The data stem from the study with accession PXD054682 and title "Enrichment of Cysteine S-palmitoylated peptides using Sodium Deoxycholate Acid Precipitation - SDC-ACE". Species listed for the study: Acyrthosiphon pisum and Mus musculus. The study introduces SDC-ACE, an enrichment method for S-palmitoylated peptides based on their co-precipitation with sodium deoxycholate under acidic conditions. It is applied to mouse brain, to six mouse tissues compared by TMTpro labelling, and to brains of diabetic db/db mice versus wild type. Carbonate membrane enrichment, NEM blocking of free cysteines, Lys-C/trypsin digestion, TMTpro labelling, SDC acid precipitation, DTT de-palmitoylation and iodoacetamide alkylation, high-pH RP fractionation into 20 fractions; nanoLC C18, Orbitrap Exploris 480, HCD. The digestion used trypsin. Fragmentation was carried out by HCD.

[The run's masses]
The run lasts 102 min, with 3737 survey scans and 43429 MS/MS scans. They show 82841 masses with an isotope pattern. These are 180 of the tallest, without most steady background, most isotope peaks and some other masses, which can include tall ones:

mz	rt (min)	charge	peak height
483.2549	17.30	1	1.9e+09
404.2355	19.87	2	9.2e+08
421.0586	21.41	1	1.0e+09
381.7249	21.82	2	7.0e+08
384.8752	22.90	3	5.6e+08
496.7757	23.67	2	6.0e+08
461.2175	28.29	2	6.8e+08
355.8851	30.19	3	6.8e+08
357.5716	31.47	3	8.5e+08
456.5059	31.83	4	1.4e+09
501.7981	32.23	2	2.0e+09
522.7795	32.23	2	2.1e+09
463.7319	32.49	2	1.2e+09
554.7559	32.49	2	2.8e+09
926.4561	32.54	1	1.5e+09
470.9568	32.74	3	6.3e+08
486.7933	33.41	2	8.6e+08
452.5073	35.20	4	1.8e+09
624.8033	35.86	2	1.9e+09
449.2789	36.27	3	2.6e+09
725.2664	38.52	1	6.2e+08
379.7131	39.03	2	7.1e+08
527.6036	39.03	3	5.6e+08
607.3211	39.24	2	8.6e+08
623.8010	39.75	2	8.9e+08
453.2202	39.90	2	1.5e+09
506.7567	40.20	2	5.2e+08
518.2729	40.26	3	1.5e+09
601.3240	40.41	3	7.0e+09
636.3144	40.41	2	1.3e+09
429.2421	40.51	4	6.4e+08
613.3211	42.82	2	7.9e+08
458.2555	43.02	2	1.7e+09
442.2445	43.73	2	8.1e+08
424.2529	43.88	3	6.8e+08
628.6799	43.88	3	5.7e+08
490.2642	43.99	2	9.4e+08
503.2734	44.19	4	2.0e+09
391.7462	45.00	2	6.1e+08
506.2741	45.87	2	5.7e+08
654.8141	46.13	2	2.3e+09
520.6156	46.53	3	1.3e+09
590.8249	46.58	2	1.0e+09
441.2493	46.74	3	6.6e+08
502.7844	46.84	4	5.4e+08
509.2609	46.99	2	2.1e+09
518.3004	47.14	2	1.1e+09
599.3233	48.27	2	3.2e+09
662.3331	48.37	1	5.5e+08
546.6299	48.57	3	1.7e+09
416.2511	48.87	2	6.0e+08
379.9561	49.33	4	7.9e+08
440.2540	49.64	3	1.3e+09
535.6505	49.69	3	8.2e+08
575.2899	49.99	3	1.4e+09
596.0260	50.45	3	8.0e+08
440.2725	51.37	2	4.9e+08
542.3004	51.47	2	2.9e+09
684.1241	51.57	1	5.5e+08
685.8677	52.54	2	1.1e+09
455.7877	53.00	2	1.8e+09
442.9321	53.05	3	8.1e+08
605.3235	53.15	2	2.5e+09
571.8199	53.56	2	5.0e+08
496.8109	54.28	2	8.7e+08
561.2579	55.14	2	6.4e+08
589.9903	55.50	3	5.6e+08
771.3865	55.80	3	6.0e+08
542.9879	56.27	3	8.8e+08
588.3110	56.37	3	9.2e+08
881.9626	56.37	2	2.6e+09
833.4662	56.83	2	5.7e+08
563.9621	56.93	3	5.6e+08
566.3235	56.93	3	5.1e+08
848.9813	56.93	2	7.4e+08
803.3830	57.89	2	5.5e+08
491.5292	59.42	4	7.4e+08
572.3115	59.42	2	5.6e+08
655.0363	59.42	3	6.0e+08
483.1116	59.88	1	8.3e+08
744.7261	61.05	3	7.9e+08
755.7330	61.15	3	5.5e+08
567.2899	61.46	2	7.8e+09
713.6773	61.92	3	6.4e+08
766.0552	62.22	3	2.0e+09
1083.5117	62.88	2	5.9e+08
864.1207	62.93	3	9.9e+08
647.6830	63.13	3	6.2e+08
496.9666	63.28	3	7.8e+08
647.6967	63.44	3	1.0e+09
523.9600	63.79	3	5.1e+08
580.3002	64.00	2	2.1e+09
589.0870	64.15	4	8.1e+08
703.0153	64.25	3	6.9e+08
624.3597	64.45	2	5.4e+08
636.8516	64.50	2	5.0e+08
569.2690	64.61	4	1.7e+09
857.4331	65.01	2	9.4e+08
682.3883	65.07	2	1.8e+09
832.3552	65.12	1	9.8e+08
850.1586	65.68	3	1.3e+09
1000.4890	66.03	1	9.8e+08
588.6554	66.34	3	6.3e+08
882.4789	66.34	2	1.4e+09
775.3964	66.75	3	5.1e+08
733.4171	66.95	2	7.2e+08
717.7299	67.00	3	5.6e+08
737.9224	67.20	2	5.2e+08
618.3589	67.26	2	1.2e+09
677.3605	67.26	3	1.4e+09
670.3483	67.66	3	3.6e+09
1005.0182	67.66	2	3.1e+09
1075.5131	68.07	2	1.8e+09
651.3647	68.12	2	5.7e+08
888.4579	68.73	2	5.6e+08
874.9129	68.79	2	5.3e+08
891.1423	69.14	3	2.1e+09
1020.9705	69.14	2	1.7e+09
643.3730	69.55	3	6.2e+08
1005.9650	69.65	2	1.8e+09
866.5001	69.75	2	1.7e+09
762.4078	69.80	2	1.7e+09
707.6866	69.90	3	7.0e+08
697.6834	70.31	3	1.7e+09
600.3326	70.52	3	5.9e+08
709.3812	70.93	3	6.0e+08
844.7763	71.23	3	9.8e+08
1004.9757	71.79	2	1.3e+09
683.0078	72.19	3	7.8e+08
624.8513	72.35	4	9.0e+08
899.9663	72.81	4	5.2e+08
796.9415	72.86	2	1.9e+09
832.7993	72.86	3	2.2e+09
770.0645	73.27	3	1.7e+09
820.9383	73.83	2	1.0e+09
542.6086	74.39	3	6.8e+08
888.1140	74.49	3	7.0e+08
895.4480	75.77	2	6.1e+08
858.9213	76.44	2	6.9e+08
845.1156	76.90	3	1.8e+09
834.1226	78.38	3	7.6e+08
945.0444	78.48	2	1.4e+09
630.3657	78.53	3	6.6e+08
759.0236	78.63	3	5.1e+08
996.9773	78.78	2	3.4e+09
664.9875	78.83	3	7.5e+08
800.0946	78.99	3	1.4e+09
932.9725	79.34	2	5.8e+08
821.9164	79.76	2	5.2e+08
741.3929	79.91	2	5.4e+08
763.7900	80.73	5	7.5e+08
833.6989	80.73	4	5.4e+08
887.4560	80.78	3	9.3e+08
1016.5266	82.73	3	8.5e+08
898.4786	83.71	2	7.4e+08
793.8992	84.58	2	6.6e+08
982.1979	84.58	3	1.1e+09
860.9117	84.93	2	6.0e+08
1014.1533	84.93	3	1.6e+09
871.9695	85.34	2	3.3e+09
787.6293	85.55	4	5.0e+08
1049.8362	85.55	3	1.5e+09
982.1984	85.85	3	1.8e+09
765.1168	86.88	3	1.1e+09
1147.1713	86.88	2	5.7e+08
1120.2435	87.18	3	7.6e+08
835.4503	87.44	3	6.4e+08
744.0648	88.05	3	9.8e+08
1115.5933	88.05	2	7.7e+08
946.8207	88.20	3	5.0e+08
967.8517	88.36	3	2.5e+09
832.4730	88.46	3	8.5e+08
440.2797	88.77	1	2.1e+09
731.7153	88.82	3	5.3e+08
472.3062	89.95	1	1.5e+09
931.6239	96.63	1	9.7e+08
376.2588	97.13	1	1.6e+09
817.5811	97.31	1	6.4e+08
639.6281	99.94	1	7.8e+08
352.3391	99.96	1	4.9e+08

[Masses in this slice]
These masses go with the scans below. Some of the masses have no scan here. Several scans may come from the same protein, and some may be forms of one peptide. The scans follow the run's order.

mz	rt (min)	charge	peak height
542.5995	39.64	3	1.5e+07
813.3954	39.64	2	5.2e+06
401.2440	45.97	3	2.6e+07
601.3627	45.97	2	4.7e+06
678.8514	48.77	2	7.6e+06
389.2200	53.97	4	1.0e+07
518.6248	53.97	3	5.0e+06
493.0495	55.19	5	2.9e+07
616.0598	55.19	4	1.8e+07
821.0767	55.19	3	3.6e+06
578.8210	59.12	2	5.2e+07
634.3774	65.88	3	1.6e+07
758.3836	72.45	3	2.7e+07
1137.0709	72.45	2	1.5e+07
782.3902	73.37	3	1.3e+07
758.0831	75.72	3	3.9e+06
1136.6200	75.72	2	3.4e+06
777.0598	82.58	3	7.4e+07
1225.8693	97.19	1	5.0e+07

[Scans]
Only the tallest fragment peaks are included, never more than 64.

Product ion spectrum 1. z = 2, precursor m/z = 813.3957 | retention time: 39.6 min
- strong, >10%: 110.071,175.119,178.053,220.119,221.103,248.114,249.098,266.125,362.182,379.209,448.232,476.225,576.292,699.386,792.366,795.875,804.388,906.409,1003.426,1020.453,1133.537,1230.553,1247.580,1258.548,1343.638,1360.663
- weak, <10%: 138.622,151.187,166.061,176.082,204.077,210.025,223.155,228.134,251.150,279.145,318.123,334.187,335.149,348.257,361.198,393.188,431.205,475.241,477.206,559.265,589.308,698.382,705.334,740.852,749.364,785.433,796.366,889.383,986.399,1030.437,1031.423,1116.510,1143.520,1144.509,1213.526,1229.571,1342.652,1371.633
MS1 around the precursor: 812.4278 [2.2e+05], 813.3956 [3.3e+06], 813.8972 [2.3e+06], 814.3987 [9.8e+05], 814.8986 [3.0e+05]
Assigned peaks:
- y1+, 175.119
- y2+, 335.149
- y3+, 448.232
- y4+, 576.292
- y5+, 705.334
- y6+, 792.366
- y7+, 906.409
- y8+, 1020.453
- y9+, 1133.537
- y10+, 1247.580
- y11+, 1360.663
- y12++, 749.364
- b2+, 266.125
- b3+, 379.209
- y2-NH3+, 318.123
- y3-NH3+, 431.205
- y4-NH3+, 559.265
- y7-NH3+, 889.383
- y8-NH3+, 1003.426
- y9-NH3+, 1116.510
- y10-H2O+, 1229.571
- y10-NH3+, 1230.553
- y11-H2O+, 1342.652
- y11-NH3+, 1343.638
- y12-NH3++, 740.852
- b2-H2O+, 248.114
- b2-NH3+, 249.098
- b3-H2O+, 361.198
- b3-NH3+, 362.182
- b4-H2O+, 475.241
- b4-NH3+, 476.225
- b5-NH3+, 589.308
- prec-H2O++, 804.388
- HL-CO internal, 223.155
- LN internal, 228.134
- HL internal, 251.150
- imm(H), 110.071
Putative peptide: QHLNLNNSEQLC[Carbamidomethyl]R
Certainty: 0.99

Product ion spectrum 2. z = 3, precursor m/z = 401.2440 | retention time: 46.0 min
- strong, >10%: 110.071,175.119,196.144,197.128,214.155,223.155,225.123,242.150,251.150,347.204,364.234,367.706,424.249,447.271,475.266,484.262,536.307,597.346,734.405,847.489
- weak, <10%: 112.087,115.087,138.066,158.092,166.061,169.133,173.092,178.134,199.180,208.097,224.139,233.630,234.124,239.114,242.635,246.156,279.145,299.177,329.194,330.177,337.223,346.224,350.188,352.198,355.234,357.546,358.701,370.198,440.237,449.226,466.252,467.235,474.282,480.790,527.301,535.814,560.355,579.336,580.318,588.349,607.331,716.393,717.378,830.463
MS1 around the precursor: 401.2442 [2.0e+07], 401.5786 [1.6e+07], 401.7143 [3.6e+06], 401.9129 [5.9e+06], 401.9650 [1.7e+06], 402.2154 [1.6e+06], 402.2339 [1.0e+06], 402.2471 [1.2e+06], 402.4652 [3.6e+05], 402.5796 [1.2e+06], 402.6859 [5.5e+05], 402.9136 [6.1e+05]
Assigned peaks:
- y1+, 175.119
- y2+, 246.156
- y3+, 347.204
- y4+, 484.262
- y4++, 242.635
- y5+, 597.346
- y5++, 299.177
- y6+, 734.405
- y6++, 367.706
- y7+, 847.489
- y7++, 424.249
- y8++, 480.790
- b2+, 242.150
- b3+, 355.234
- y1-NH3+, 158.092
- y3-H2O+, 329.194
- y3-NH3+, 330.177
- y4-H2O+, 466.252
- y4-NH3+, 467.235
- y4-H2O++, 233.630
- y4-NH3++, 234.124
- y5-H2O+, 579.336
- y5-NH3+, 580.318
- y6-H2O+, 716.393
- y6-NH3+, 717.378
- y6-H2O++, 358.701
- y7-NH3+, 830.463
- y9-H2O++, 535.814
- y9-NH3++, 536.307
- b2-H2O+, 224.139
- b2-NH3+, 225.123
- b3-H2O+, 337.223
- b5-NH3+, 588.349
- a2+, 214.155
- TA internal, 173.092
- LH-CO internal, 223.155
- HT internal, 239.114
- LH internal, 251.150
- IHT internal, 352.198
- ILH internal, 364.234
- imm(H), 110.071
- imm(R-NH3), 112.087
Putative peptide: LQILHIHTAR
Certainty: 0.99

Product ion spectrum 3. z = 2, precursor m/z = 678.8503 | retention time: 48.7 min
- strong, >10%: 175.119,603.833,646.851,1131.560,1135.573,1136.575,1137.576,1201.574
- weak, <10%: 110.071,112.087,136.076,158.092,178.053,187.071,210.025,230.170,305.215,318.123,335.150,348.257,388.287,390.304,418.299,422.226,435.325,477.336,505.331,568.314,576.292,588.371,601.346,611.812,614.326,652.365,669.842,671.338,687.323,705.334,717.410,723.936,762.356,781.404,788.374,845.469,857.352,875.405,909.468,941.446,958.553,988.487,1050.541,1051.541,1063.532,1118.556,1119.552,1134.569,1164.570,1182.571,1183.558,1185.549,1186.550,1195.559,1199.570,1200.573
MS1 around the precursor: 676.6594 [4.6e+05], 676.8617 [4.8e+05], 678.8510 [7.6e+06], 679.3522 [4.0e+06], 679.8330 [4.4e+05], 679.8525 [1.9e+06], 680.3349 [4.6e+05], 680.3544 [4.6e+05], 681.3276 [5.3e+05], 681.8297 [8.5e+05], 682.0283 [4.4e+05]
Assigned peaks:
- y1+, 175.119
- y2+, 335.150
- y4+, 576.292
- y5+, 705.334
- b1+, 418.299
- b2+, 505.331
- b3+, 652.365
- b4+, 781.404
- b5+, 909.468
- y1-NH3+, 158.092
- y2-NH3+, 318.123
- y5-H2O+, 687.323
- y6-CH4SO+, 788.374
- y7-CH4SO+, 875.405
- b3-CH4SO+, 588.371
- b4-CH4SO+, 717.410
- b5-CH4SO+, 845.469
- b6-CH4SO+, 958.553
- b7-H2O+, 1164.570
- a1+, 390.304
- a2+, 477.336
- prec-CH4SO++, 646.851
- prec-H2O++, 669.842
- imm(R-NH3), 112.087
- tag ion, 305.215
Putative peptide: [TMTpro]-LSM[Oxidation]EQIC[Carbamidomethyl]R
Certainty: 0.90

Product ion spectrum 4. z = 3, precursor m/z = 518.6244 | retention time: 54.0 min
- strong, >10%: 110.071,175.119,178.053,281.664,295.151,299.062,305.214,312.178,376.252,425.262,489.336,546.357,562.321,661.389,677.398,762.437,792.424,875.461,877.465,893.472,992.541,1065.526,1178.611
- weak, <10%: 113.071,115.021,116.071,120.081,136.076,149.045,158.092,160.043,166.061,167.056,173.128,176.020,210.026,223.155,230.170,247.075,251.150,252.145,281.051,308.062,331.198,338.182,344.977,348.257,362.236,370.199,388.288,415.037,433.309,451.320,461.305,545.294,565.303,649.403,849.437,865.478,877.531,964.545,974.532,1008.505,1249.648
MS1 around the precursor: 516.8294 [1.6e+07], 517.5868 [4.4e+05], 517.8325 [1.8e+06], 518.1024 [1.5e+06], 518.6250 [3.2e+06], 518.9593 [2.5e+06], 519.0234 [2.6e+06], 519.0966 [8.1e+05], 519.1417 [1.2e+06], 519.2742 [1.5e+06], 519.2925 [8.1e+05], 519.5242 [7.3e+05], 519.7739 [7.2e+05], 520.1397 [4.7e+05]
Assigned peaks:
- y1+, 175.119
- y2+, 312.178
- y3+, 425.262
- y4+, 562.321
- y4++, 281.664
- y5+, 661.389
- y5++, 331.198
- y6+, 762.437
- y7+, 877.465
- y8+, 1008.505
- y9+, 1065.526
- y10+, 1178.611
- b1+, 376.252
- b2+, 489.336
- b3+, 546.357
- b4+, 677.398
- b5+, 792.424
- b6+, 893.472
- b7+, 992.541
- b8++, 565.303
- y1-NH3+, 158.092
- y2-NH3+, 295.151
- y4-NH3+, 545.294
- b6-H2O+, 875.461
- b7-H2O+, 974.532
- a1+, 348.257
- a4+, 649.403
- a6+, 865.478
- a7+, 964.545
- HI-CO internal, 223.155
- MD internal, 247.075
- HI internal, 251.150
- TVH internal, 338.182
- imm(H), 110.071
- tag ion, 305.214
Putative peptide: [TMTpro]-ALGMDTVHIHR
Certainty: 0.99

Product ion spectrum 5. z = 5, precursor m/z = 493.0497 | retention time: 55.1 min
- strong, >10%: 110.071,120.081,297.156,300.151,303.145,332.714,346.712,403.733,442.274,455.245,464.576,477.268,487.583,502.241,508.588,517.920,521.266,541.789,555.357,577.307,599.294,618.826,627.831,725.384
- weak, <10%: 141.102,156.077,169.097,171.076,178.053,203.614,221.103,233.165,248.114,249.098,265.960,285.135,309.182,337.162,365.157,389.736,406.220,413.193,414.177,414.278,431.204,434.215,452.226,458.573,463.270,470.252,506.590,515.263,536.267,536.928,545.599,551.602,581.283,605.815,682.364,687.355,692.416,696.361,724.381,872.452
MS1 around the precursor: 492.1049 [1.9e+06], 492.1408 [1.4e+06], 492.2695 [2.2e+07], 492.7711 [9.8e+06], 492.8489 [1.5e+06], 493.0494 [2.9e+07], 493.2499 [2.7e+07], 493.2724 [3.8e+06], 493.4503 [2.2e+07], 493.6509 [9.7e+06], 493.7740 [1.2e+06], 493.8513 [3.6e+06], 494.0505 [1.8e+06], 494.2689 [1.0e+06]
Assigned peaks:
- y2+, 303.145
- y3+, 431.204
- y4+, 502.241
- y5+, 599.294
- y5++, 300.151
- b1+, 442.274
- b2+, 555.357
- b3+, 692.416
- b3++, 346.712
- b4++, 403.733
- b5++, 477.268
- b6++, 541.789
- b7++, 577.307
- b8++, 627.831
- b9++, 696.361
- b9+++, 464.576
- b10+++, 517.920
- b11+++, 551.602
- y2-H2O+, 285.135
- y3-H2O+, 413.193
- y3-NH3+, 414.177
- b8-H2O++, 618.826
- b9-H2O++, 687.355
- a1+, 414.278
- PA-CO internal, 141.102
- PA internal, 169.097
- PAQ internal, 297.156
- AQH internal, 337.162
- PAQH internal, 434.215
- imm(H), 110.071
- imm(F), 120.081
Putative peptide: [TMTpro]-HLHNFEATHC[Carbamidomethyl]TPLPAQHF
Certainty: 0.99

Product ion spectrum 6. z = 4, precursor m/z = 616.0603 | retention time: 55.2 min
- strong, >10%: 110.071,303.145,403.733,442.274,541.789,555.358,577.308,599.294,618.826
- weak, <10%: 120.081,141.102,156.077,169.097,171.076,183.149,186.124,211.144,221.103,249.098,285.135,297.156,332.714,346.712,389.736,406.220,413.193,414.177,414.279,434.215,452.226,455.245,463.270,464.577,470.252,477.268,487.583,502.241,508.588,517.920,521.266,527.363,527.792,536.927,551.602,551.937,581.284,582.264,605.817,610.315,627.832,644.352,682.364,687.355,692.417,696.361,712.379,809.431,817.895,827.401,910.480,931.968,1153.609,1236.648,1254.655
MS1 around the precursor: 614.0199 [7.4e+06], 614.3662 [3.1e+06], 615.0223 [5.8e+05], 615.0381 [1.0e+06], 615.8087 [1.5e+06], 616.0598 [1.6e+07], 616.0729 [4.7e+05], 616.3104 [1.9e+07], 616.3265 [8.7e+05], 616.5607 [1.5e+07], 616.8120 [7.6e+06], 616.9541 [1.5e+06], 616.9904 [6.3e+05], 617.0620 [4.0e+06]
The same neutral mass as scan 5, in a different charge state and at about the same time. The peaks in common include scan 5's b8++, b9++, b9+++, b10+++, b11+++, y2+, y4+ and y5+.
Assigned peaks:
- y2+, 303.145
- y4+, 502.241
- y5+, 599.294
- y6+, 712.379
- y7+, 809.431
- y8+, 910.480
- b1+, 442.274
- b2+, 555.358
- b3+, 692.417
- b3++, 346.712
- b4++, 403.733
- b5++, 477.268
- b6++, 541.789
- b7+, 1153.609
- b7++, 577.308
- b8+, 1254.655
- b8++, 627.832
- b9++, 696.361
- b9+++, 464.577
- b10+++, 517.920
- b11+++, 551.602
- b13++, 931.968
- y2-H2O+, 285.135
- y3-H2O+, 413.193
- y3-NH3+, 414.177
- y5-NH3+, 582.264
- b8-H2O+, 1236.648
- b8-H2O++, 618.826
- b9-H2O++, 687.355
- b11-H2O++, 817.895
- a1+, 414.279
- a2+, 527.363
- PA-CO internal, 141.102
- PA internal, 169.097
- PL-CO internal, 183.149
- PL internal, 211.144
- PAQ internal, 297.156
- PAQH internal, 434.215
- PLPAQH internal, 644.352
- imm(H), 110.071
- imm(F), 120.081
- b11+++ isotope, 551.937
Putative peptide: [TMTpro]-HLHNFEATHC[Carbamidomethyl]TPLPAQHF
Certainty: 0.99

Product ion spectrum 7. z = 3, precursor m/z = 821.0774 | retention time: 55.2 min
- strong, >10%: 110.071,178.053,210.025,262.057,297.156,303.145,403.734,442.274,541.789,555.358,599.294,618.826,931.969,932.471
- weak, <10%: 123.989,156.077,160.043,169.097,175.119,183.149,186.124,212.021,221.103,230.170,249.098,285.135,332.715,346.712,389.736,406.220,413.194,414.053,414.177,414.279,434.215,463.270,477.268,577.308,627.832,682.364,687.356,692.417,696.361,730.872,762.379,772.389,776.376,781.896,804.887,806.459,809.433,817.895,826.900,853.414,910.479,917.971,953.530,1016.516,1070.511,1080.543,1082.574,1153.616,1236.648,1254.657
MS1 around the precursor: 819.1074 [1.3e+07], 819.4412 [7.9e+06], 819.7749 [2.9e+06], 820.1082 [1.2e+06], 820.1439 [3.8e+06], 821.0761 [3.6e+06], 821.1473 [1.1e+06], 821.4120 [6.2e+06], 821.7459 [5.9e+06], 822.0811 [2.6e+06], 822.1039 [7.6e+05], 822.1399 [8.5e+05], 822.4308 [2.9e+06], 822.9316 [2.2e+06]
Same neutral mass as scan 6, at another charge and at about the same time. Recurring here: scan 6's b8+, b8++, b9++, b13++, y2+, y5+, y7+ and y8+.
Assigned peaks:
- y2+, 303.145
- y5+, 599.294
- y7+, 809.433
- y8+, 910.479
- y9+, 1070.511
- b1+, 442.274
- b2+, 555.358
- b3+, 692.417
- b3++, 346.712
- b4+, 806.459
- b4++, 403.734
- b5+, 953.530
- b5++, 477.268
- b6+, 1082.574
- b6++, 541.789
- b7+, 1153.616
- b7++, 577.308
- b8+, 1254.657
- b8++, 627.832
- b9++, 696.361
- b10++, 776.376
- b11++, 826.900
- b13++, 931.969
- y2-H2O+, 285.135
- y3-H2O+, 413.194
- y3-NH3+, 414.177
- b8-H2O+, 1236.648
- b8-H2O++, 618.826
- b9-H2O++, 687.356
- b11-H2O++, 817.895
- a1+, 414.279
- PA internal, 169.097
- PAQ internal, 297.156
- PAQH internal, 434.215
- imm(H), 110.071
- b13++ isotope, 932.471
Putative peptide: [TMTpro]-HLHNFEATHC[Carbamidomethyl]TPLPAQHF
Certainty: 0.99

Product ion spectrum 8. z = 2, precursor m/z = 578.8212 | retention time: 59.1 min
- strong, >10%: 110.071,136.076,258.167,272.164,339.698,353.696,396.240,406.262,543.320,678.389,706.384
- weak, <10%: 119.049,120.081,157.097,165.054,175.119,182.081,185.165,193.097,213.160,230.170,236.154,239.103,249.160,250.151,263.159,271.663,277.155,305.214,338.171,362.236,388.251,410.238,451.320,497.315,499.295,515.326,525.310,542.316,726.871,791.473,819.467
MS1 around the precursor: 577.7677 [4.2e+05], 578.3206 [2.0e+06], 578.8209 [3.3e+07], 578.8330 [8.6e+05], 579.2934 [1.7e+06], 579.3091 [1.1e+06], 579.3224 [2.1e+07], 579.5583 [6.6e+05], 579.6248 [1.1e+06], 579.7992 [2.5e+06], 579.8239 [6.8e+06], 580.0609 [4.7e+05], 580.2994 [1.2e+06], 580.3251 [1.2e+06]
Assigned peaks:
- y1+, 182.081
- y2+, 239.103
- y3+, 338.171
- b1+, 406.262
- b2+, 543.320
- b3+, 706.384
- b4+, 819.467
- b4++, 410.238
- b2-H2O+, 525.310
- a2+, 515.326
- a3+, 678.389
- a4+, 791.473
- VG internal, 157.097
- IV-CO internal, 185.165
- IV internal, 213.160
- YI-CO internal, 249.160
- YI internal, 277.155
- imm(H), 110.071
- imm(Y), 136.076
- tag ion, 305.214
Putative peptide: [TMTpro]-THYIVGY
Certainty: 0.99

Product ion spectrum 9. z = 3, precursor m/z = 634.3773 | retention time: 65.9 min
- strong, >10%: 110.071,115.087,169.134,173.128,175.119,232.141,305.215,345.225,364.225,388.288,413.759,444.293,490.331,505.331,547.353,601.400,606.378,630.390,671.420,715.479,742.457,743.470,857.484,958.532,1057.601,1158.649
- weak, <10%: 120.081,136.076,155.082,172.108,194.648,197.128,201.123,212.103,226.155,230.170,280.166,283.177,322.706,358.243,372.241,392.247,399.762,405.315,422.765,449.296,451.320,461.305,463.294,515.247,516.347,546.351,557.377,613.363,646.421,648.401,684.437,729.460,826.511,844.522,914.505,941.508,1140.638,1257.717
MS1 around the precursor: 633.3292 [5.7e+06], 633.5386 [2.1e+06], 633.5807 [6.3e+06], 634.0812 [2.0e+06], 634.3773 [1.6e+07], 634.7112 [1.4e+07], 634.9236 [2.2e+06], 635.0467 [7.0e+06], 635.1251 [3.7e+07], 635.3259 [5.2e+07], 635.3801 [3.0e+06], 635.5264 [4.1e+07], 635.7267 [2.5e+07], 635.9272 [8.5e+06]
Assigned peaks:
- y1+, 175.119
- y2+, 232.141
- y3+, 345.225
- y4+, 444.293
- y5+, 557.377
- y6+, 671.420
- y7+, 742.457
- y8+, 857.484
- y9+, 958.532
- y10+, 1057.601
- y11+, 1158.649
- y12+, 1257.717
- b2+, 490.331
- b3+, 547.353
- b4++, 322.706
- b5+, 743.470
- b5++, 372.241
- b6+, 844.522
- b6++, 422.765
- y9-NH3+, 941.508
- y11-H2O+, 1140.638
- b6-H2O+, 826.511
- b6-H2O++, 413.759
- b7-H2O++, 463.294
- a1+, 405.315
- a5+, 715.479
- GP internal, 155.082
- PV-CO internal, 169.134
- VT-CO internal, 173.128
- PV internal, 197.128
- VT internal, 201.123
- GGP internal, 212.103
- tag ion, 305.215
Putative peptide: K[TMTpro]GGPVTVTDANLVLGR
Certainty: 0.98

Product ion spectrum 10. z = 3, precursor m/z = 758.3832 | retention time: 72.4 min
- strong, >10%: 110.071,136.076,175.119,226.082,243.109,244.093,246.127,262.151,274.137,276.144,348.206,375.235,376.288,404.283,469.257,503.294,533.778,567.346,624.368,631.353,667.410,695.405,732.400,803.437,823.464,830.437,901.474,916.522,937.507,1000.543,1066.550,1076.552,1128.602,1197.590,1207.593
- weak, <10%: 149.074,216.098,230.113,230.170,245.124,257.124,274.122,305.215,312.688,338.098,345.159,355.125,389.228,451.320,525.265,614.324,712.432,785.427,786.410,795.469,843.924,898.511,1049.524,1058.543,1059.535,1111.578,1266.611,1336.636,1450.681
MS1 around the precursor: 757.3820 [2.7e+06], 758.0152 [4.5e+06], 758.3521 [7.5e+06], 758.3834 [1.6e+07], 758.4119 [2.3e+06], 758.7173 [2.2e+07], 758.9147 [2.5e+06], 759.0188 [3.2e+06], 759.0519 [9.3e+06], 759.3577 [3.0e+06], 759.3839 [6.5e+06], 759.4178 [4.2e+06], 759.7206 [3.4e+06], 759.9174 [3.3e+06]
Assigned peaks:
- y1+, 175.119
- y2+, 262.151
- y3+, 375.235
- y4+, 503.294
- y5+, 631.353
- y6+, 732.400
- y7+, 803.437
- y8+, 916.522
- y9+, 1076.552
- y10+, 1207.593
- y11+, 1336.636
- y12+, 1450.681
- b1+, 404.283
- b2+, 567.346
- b3+, 624.368
- b4+, 695.405
- b5+, 823.464
- b6+, 937.507
- b7+, 1066.550
- b8+, 1197.590
- y2-NH3+, 245.124
- y5-NH3+, 614.324
- y7-H2O+, 785.427
- y7-NH3+, 786.410
- y8-H2O+, 898.511
- y9-H2O+, 1058.543
- y9-NH3+, 1059.535
- b7-NH3+, 1049.524
- a1+, 376.288
- a4+, 667.410
- a5+, 795.469
- NE-CO internal, 216.098
- NE-H2O internal, 226.082
- TQ internal, 230.113
- QN internal, 243.109
- NE internal, 244.093
- C[Carbamidomethyl]L-CO internal, 246.127
- QQ internal, 257.124
- C[Carbamidomethyl]L internal, 274.122
- C[Carbamidomethyl]LA internal, 345.159
- imm(Y), 136.076
- tag ion, 305.215
Putative peptide: [TMTpro]-VYGAQNEMC[Carbamidomethyl]LATQQLSR
Certainty: 0.99

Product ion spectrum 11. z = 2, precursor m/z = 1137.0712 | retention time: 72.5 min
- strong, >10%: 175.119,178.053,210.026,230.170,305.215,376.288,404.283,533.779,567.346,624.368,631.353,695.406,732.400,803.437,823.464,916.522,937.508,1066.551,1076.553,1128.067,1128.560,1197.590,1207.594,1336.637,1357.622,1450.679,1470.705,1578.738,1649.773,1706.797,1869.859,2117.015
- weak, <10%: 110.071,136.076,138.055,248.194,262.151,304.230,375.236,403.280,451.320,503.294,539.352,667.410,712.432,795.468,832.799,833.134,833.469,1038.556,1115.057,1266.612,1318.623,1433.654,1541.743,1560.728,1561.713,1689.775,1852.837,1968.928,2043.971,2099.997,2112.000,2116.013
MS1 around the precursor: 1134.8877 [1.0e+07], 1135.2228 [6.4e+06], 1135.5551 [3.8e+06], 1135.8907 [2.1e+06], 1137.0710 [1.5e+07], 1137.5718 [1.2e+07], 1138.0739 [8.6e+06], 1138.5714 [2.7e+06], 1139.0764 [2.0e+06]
The same neutral mass as scan 10, in a different charge state and at about the same time. Shared peaks include that scan's y5+, y6+, y7+, y8+, y9+, y10+, y11+ and y12+.
Assigned peaks:
- y1+, 175.119
- y2+, 262.151
- y3+, 375.236
- y4+, 503.294
- y5+, 631.353
- y6+, 732.400
- y7+, 803.437
- y8+, 916.522
- y9+, 1076.553
- y10+, 1207.594
- y11+, 1336.637
- y12+, 1450.679
- y13+, 1578.738
- y14+, 1649.773
- y15+, 1706.797
- y16+, 1869.859
- b1+, 404.283
- b2+, 567.346
- b3+, 624.368
- b4+, 695.406
- b5+, 823.464
- b6+, 937.508
- b7+, 1066.551
- b8+, 1197.590
- b9+, 1357.622
- b10+, 1470.705
- b11+, 1541.743
- y11-H2O+, 1318.623
- y12-NH3+, 1433.654
- y13-H2O+, 1560.728
- y13-NH3+, 1561.713
- y15-NH3+, 1689.775
- y16-NH3+, 1852.837
- a1+, 376.288
- a2+, 539.352
- a4+, 667.410
- a5+, 795.468
- a7+, 1038.556
- prec-H2O++, 1128.067
- prec-NH3++, 1128.560
- imm(Y), 136.076
- tag ion, 305.215
Putative peptide: [TMTpro]-VYGAQNEMC[Carbamidomethyl]LATQQLSR
Certainty: 0.99

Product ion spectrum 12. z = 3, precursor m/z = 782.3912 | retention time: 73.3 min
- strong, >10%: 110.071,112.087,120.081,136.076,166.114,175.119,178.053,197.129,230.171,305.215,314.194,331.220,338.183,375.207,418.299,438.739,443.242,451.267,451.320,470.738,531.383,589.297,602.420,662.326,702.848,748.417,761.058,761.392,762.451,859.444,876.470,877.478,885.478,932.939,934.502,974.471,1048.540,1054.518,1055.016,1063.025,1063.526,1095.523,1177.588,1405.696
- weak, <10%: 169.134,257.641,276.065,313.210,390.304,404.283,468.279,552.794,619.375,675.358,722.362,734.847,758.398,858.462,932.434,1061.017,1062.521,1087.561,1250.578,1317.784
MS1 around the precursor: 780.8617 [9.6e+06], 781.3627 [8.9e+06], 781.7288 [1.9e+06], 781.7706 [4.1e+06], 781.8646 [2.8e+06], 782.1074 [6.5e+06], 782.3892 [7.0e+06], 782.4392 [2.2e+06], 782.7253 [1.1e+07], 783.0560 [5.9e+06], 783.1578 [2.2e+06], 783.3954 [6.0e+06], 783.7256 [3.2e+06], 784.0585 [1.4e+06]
Assigned peaks:
- y1+, 175.119
- y2+, 331.220
- y2++, 166.114
- y7++, 470.738
- y12++, 734.847
- b1+, 418.299
- b2+, 531.383
- b3+, 602.420
- b4+, 762.451
- b5+, 877.478
- b6+, 934.502
- b7+, 1048.540
- b8+, 1177.588
- b10+, 1405.696
- y2-H2O+, 313.210
- y2-NH3+, 314.194
- y5-NH3+, 675.358
- y5-NH3++, 338.183
- y7-CH4SO+, 876.470
- y7-CH4SO++, 438.739
- y12-CH4SO++, 702.848
- a1+, 390.304
- prec-CH4SO+++, 761.058
- imm(R-NH3), 112.087
- imm(F), 120.081
- tag ion, 305.215
- prec-CH4SO+++ isotope, 761.392
Putative peptide: [TMTpro]-LLAC[Carbamidomethyl]DGNEIDTM[Oxidation]FVDRR
Certainty: 0.99

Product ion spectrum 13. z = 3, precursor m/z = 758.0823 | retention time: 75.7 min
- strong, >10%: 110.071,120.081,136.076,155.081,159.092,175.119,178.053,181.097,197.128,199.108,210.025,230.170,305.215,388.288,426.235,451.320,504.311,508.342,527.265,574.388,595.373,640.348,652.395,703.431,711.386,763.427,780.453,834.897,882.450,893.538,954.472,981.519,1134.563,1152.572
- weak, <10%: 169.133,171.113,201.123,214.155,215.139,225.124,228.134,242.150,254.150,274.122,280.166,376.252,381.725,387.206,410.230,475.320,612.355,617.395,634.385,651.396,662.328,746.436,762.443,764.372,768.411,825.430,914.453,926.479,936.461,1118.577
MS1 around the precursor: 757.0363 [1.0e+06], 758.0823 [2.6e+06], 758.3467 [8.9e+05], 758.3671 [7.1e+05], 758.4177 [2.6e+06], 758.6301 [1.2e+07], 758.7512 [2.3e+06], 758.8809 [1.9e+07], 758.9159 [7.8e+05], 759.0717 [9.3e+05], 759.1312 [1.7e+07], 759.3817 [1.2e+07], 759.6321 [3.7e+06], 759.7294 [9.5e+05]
Assigned peaks:
- y1+, 451.320
- y2+, 508.342
- y3+, 595.373
- y4+, 652.395
- y5+, 780.453
- y6+, 893.538
- b2+, 155.081
- b3+, 254.150
- b5+, 527.265
- b6+, 640.348
- b7+, 711.386
- b8+, 768.411
- b9+, 825.430
- b10+, 954.472
- b12+, 1152.572
- y4-H2O+, 634.385
- y5-H2O+, 762.443
- y5-NH3+, 763.427
- y5-H2O++, 381.725
- b10-H2O+, 936.461
- b12-H2O+, 1134.563
- a6+, 612.355
- a10+, 926.479
- PV-CO internal, 169.133
- PT-CO internal, 171.113
- PT-H2O internal, 181.097
- PV internal, 197.128
- PT internal, 199.108
- TV internal, 201.123
- QL-CO internal, 214.155
- VQ internal, 228.134
- QL internal, 242.150
- C[Carbamidomethyl]L internal, 274.122
- C[Carbamidomethyl]LL internal, 387.206
- PTVQ internal, 426.235
- tag ion, 305.215
Putative peptide: GPVC[Carbamidomethyl]LLAGGEPTVQLQGSGK[TMTpro]
Certainty: 0.99

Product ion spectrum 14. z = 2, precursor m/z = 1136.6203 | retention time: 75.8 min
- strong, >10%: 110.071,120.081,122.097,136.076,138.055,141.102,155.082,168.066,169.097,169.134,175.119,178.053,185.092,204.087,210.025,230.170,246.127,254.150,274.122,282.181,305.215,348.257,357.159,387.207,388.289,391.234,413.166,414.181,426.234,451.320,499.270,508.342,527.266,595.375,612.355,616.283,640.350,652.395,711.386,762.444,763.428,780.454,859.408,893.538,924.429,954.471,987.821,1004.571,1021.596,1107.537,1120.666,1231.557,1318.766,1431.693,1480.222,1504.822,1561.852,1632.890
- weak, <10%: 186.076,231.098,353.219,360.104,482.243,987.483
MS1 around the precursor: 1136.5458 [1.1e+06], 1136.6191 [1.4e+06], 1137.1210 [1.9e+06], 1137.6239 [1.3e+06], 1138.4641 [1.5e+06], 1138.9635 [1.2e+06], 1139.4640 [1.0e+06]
The same neutral mass as scan 13, in a different charge state and at about the same time. Shared peaks include that scan's b7+, b10+, y1+, y2+, y3+, y4+, y5+ and y6+.
Assigned peaks:
- y1+, 451.320
- y2+, 508.342
- y3+, 595.375
- y4+, 652.395
- y5+, 780.454
- y6+, 893.538
- y7+, 1021.596
- y8+, 1120.666
- y10+, 1318.766
- y12+, 1504.822
- y13+, 1561.852
- y14+, 1632.890
- b2+, 155.082
- b3+, 254.150
- b4+, 414.181
- b5+, 527.266
- b6+, 640.350
- b7+, 711.386
- b10+, 954.471
- y5-H2O+, 762.444
- y5-NH3+, 763.428
- y7-NH3+, 1004.571
- a5+, 499.270
- a6+, 612.355
- PVC[Carbamidomethyl] internal, 357.159
- C[Carbamidomethyl]LL internal, 387.207
- PTVQ internal, 426.234
- tag ion, 305.215
Putative peptide: GPVC[Carbamidomethyl]LLAGGEPTVQLQGSGK[TMTpro]
Certainty: 0.99

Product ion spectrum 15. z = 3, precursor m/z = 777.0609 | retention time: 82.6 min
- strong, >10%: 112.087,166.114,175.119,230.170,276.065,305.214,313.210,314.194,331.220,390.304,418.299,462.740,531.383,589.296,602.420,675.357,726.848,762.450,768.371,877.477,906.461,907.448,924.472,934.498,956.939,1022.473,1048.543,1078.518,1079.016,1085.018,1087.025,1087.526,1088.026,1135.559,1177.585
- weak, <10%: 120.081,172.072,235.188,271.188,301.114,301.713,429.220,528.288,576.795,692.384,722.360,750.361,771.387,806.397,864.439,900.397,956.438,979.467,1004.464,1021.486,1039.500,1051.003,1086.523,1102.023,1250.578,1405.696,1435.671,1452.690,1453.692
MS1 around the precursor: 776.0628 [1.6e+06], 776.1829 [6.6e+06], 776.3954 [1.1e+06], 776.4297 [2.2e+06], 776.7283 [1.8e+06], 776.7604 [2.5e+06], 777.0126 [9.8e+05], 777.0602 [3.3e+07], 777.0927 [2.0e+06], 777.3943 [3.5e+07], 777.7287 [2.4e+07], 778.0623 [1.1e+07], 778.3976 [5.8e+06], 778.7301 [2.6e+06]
Compared with scan 12, the neutral mass is about 15.99 Da lighter. The peaks in common include that scan's b5+, b6+, b7+, b8+, b10+, y1+, y2+ and y2++. Moved by the same mass, divided by the ion's charge: that scan's y7++ to 462.740, y12++ to 726.848.
Assigned peaks:
- y1+, 175.119
- y2+, 331.220
- y2++, 166.114
- y5+, 692.384
- y7+, 924.472
- y7++, 462.740
- y8+, 1039.500
- y9++, 576.795
- y12+, 1452.690
- y12++, 726.848
- y16++, 956.438
- b1+, 418.299
- b2+, 531.383
- b3+, 602.420
- b4+, 762.450
- b5+, 877.477
- b6+, 934.498
- b7+, 1048.543
- b8+, 1177.585
- b10+, 1405.696
- y2-H2O+, 313.210
- y2-NH3+, 314.194
- y3-NH3+, 429.220
- y4-NH3+, 528.288
- y5-NH3+, 675.357
- y6-NH3+, 806.397
- y7-H2O+, 906.461
- y7-NH3+, 907.448
- y8-H2O+, 1021.486
- y8-NH3+, 1022.473
- y9-NH3+, 1135.559
- y12-NH3+, 1435.671
- a1+, 390.304
- prec-NH3+++, 771.387
- GN internal, 172.072
- C[Carbamidomethyl]D internal, 276.065
- GNE internal, 301.114
- imm(R-NH3), 112.087
- imm(F), 120.081
- tag ion, 305.214
- y16++ isotope, 956.939
- y12+ isotope, 1453.692
Putative peptide: [TMTpro]-LLAC[Carbamidomethyl]DGNEIDTMFVDRR
Certainty: 0.99

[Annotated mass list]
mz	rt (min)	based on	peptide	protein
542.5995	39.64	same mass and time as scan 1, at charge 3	QHLNLNNSEQLC[Carbamidomethyl]R	Abhd16a
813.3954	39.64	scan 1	QHLNLNNSEQLC[Carbamidomethyl]R	Abhd16a
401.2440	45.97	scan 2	LQILHIHTAR	Nsf
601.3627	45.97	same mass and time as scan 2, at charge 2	LQILHIHTAR	Nsf
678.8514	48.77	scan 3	[TMTpro]-LSM[Oxidation]EQIC[Carbamidomethyl]R	Sik3
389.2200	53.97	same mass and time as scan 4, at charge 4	[TMTpro]-ALGMDTVHIHR	Oplah
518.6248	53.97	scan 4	[TMTpro]-ALGMDTVHIHR	Oplah
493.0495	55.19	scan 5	[TMTpro]-HLHNFEATHC[Carbamidomethyl]TPLPAQHF	Abhd16a
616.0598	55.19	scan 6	[TMTpro]-HLHNFEATHC[Carbamidomethyl]TPLPAQHF	Abhd16a
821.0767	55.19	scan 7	[TMTpro]-HLHNFEATHC[Carbamidomethyl]TPLPAQHF	Abhd16a
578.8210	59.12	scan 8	[TMTpro]-THYIVGY	Rpn1
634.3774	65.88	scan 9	K[TMTpro]GGPVTVTDANLVLGR	Oplah
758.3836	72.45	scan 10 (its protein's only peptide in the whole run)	[TMTpro]-VYGAQNEMC[Carbamidomethyl]LATQQLSR	Appl2 (rests on one peptide)
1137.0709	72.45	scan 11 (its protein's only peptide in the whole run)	[TMTpro]-VYGAQNEMC[Carbamidomethyl]LATQQLSR	Appl2 (rests on one peptide)
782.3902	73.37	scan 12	[TMTpro]-LLAC[Carbamidomethyl]DGNEIDTM[Oxidation]FVDRR	Abhd16a
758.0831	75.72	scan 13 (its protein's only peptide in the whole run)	GPVC[Carbamidomethyl]LLAGGEPTVQLQGSGK[TMTpro]	Glyctk (rests on one peptide)
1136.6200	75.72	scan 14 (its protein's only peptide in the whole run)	GPVC[Carbamidomethyl]LLAGGEPTVQLQGSGK[TMTpro]	Glyctk (rests on one peptide)
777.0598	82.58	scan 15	[TMTpro]-LLAC[Carbamidomethyl]DGNEIDTMFVDRR	Abhd16a
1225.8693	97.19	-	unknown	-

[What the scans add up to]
- Scans 1, 5, 6, 7, 12 and 15: 3 peptides of Phosphatidylserine lipase ABHD16A (Abhd16a, Q9Z1Q2). These scans cover residues 255-271, 405-417 and 535-552 of its 558 residues.
- Scans 4 and 9: 2 peptides of 5-oxoprolinase (Oplah, Q8K010). These scans cover residues 385-400 and 502-512 of its 1288 residues.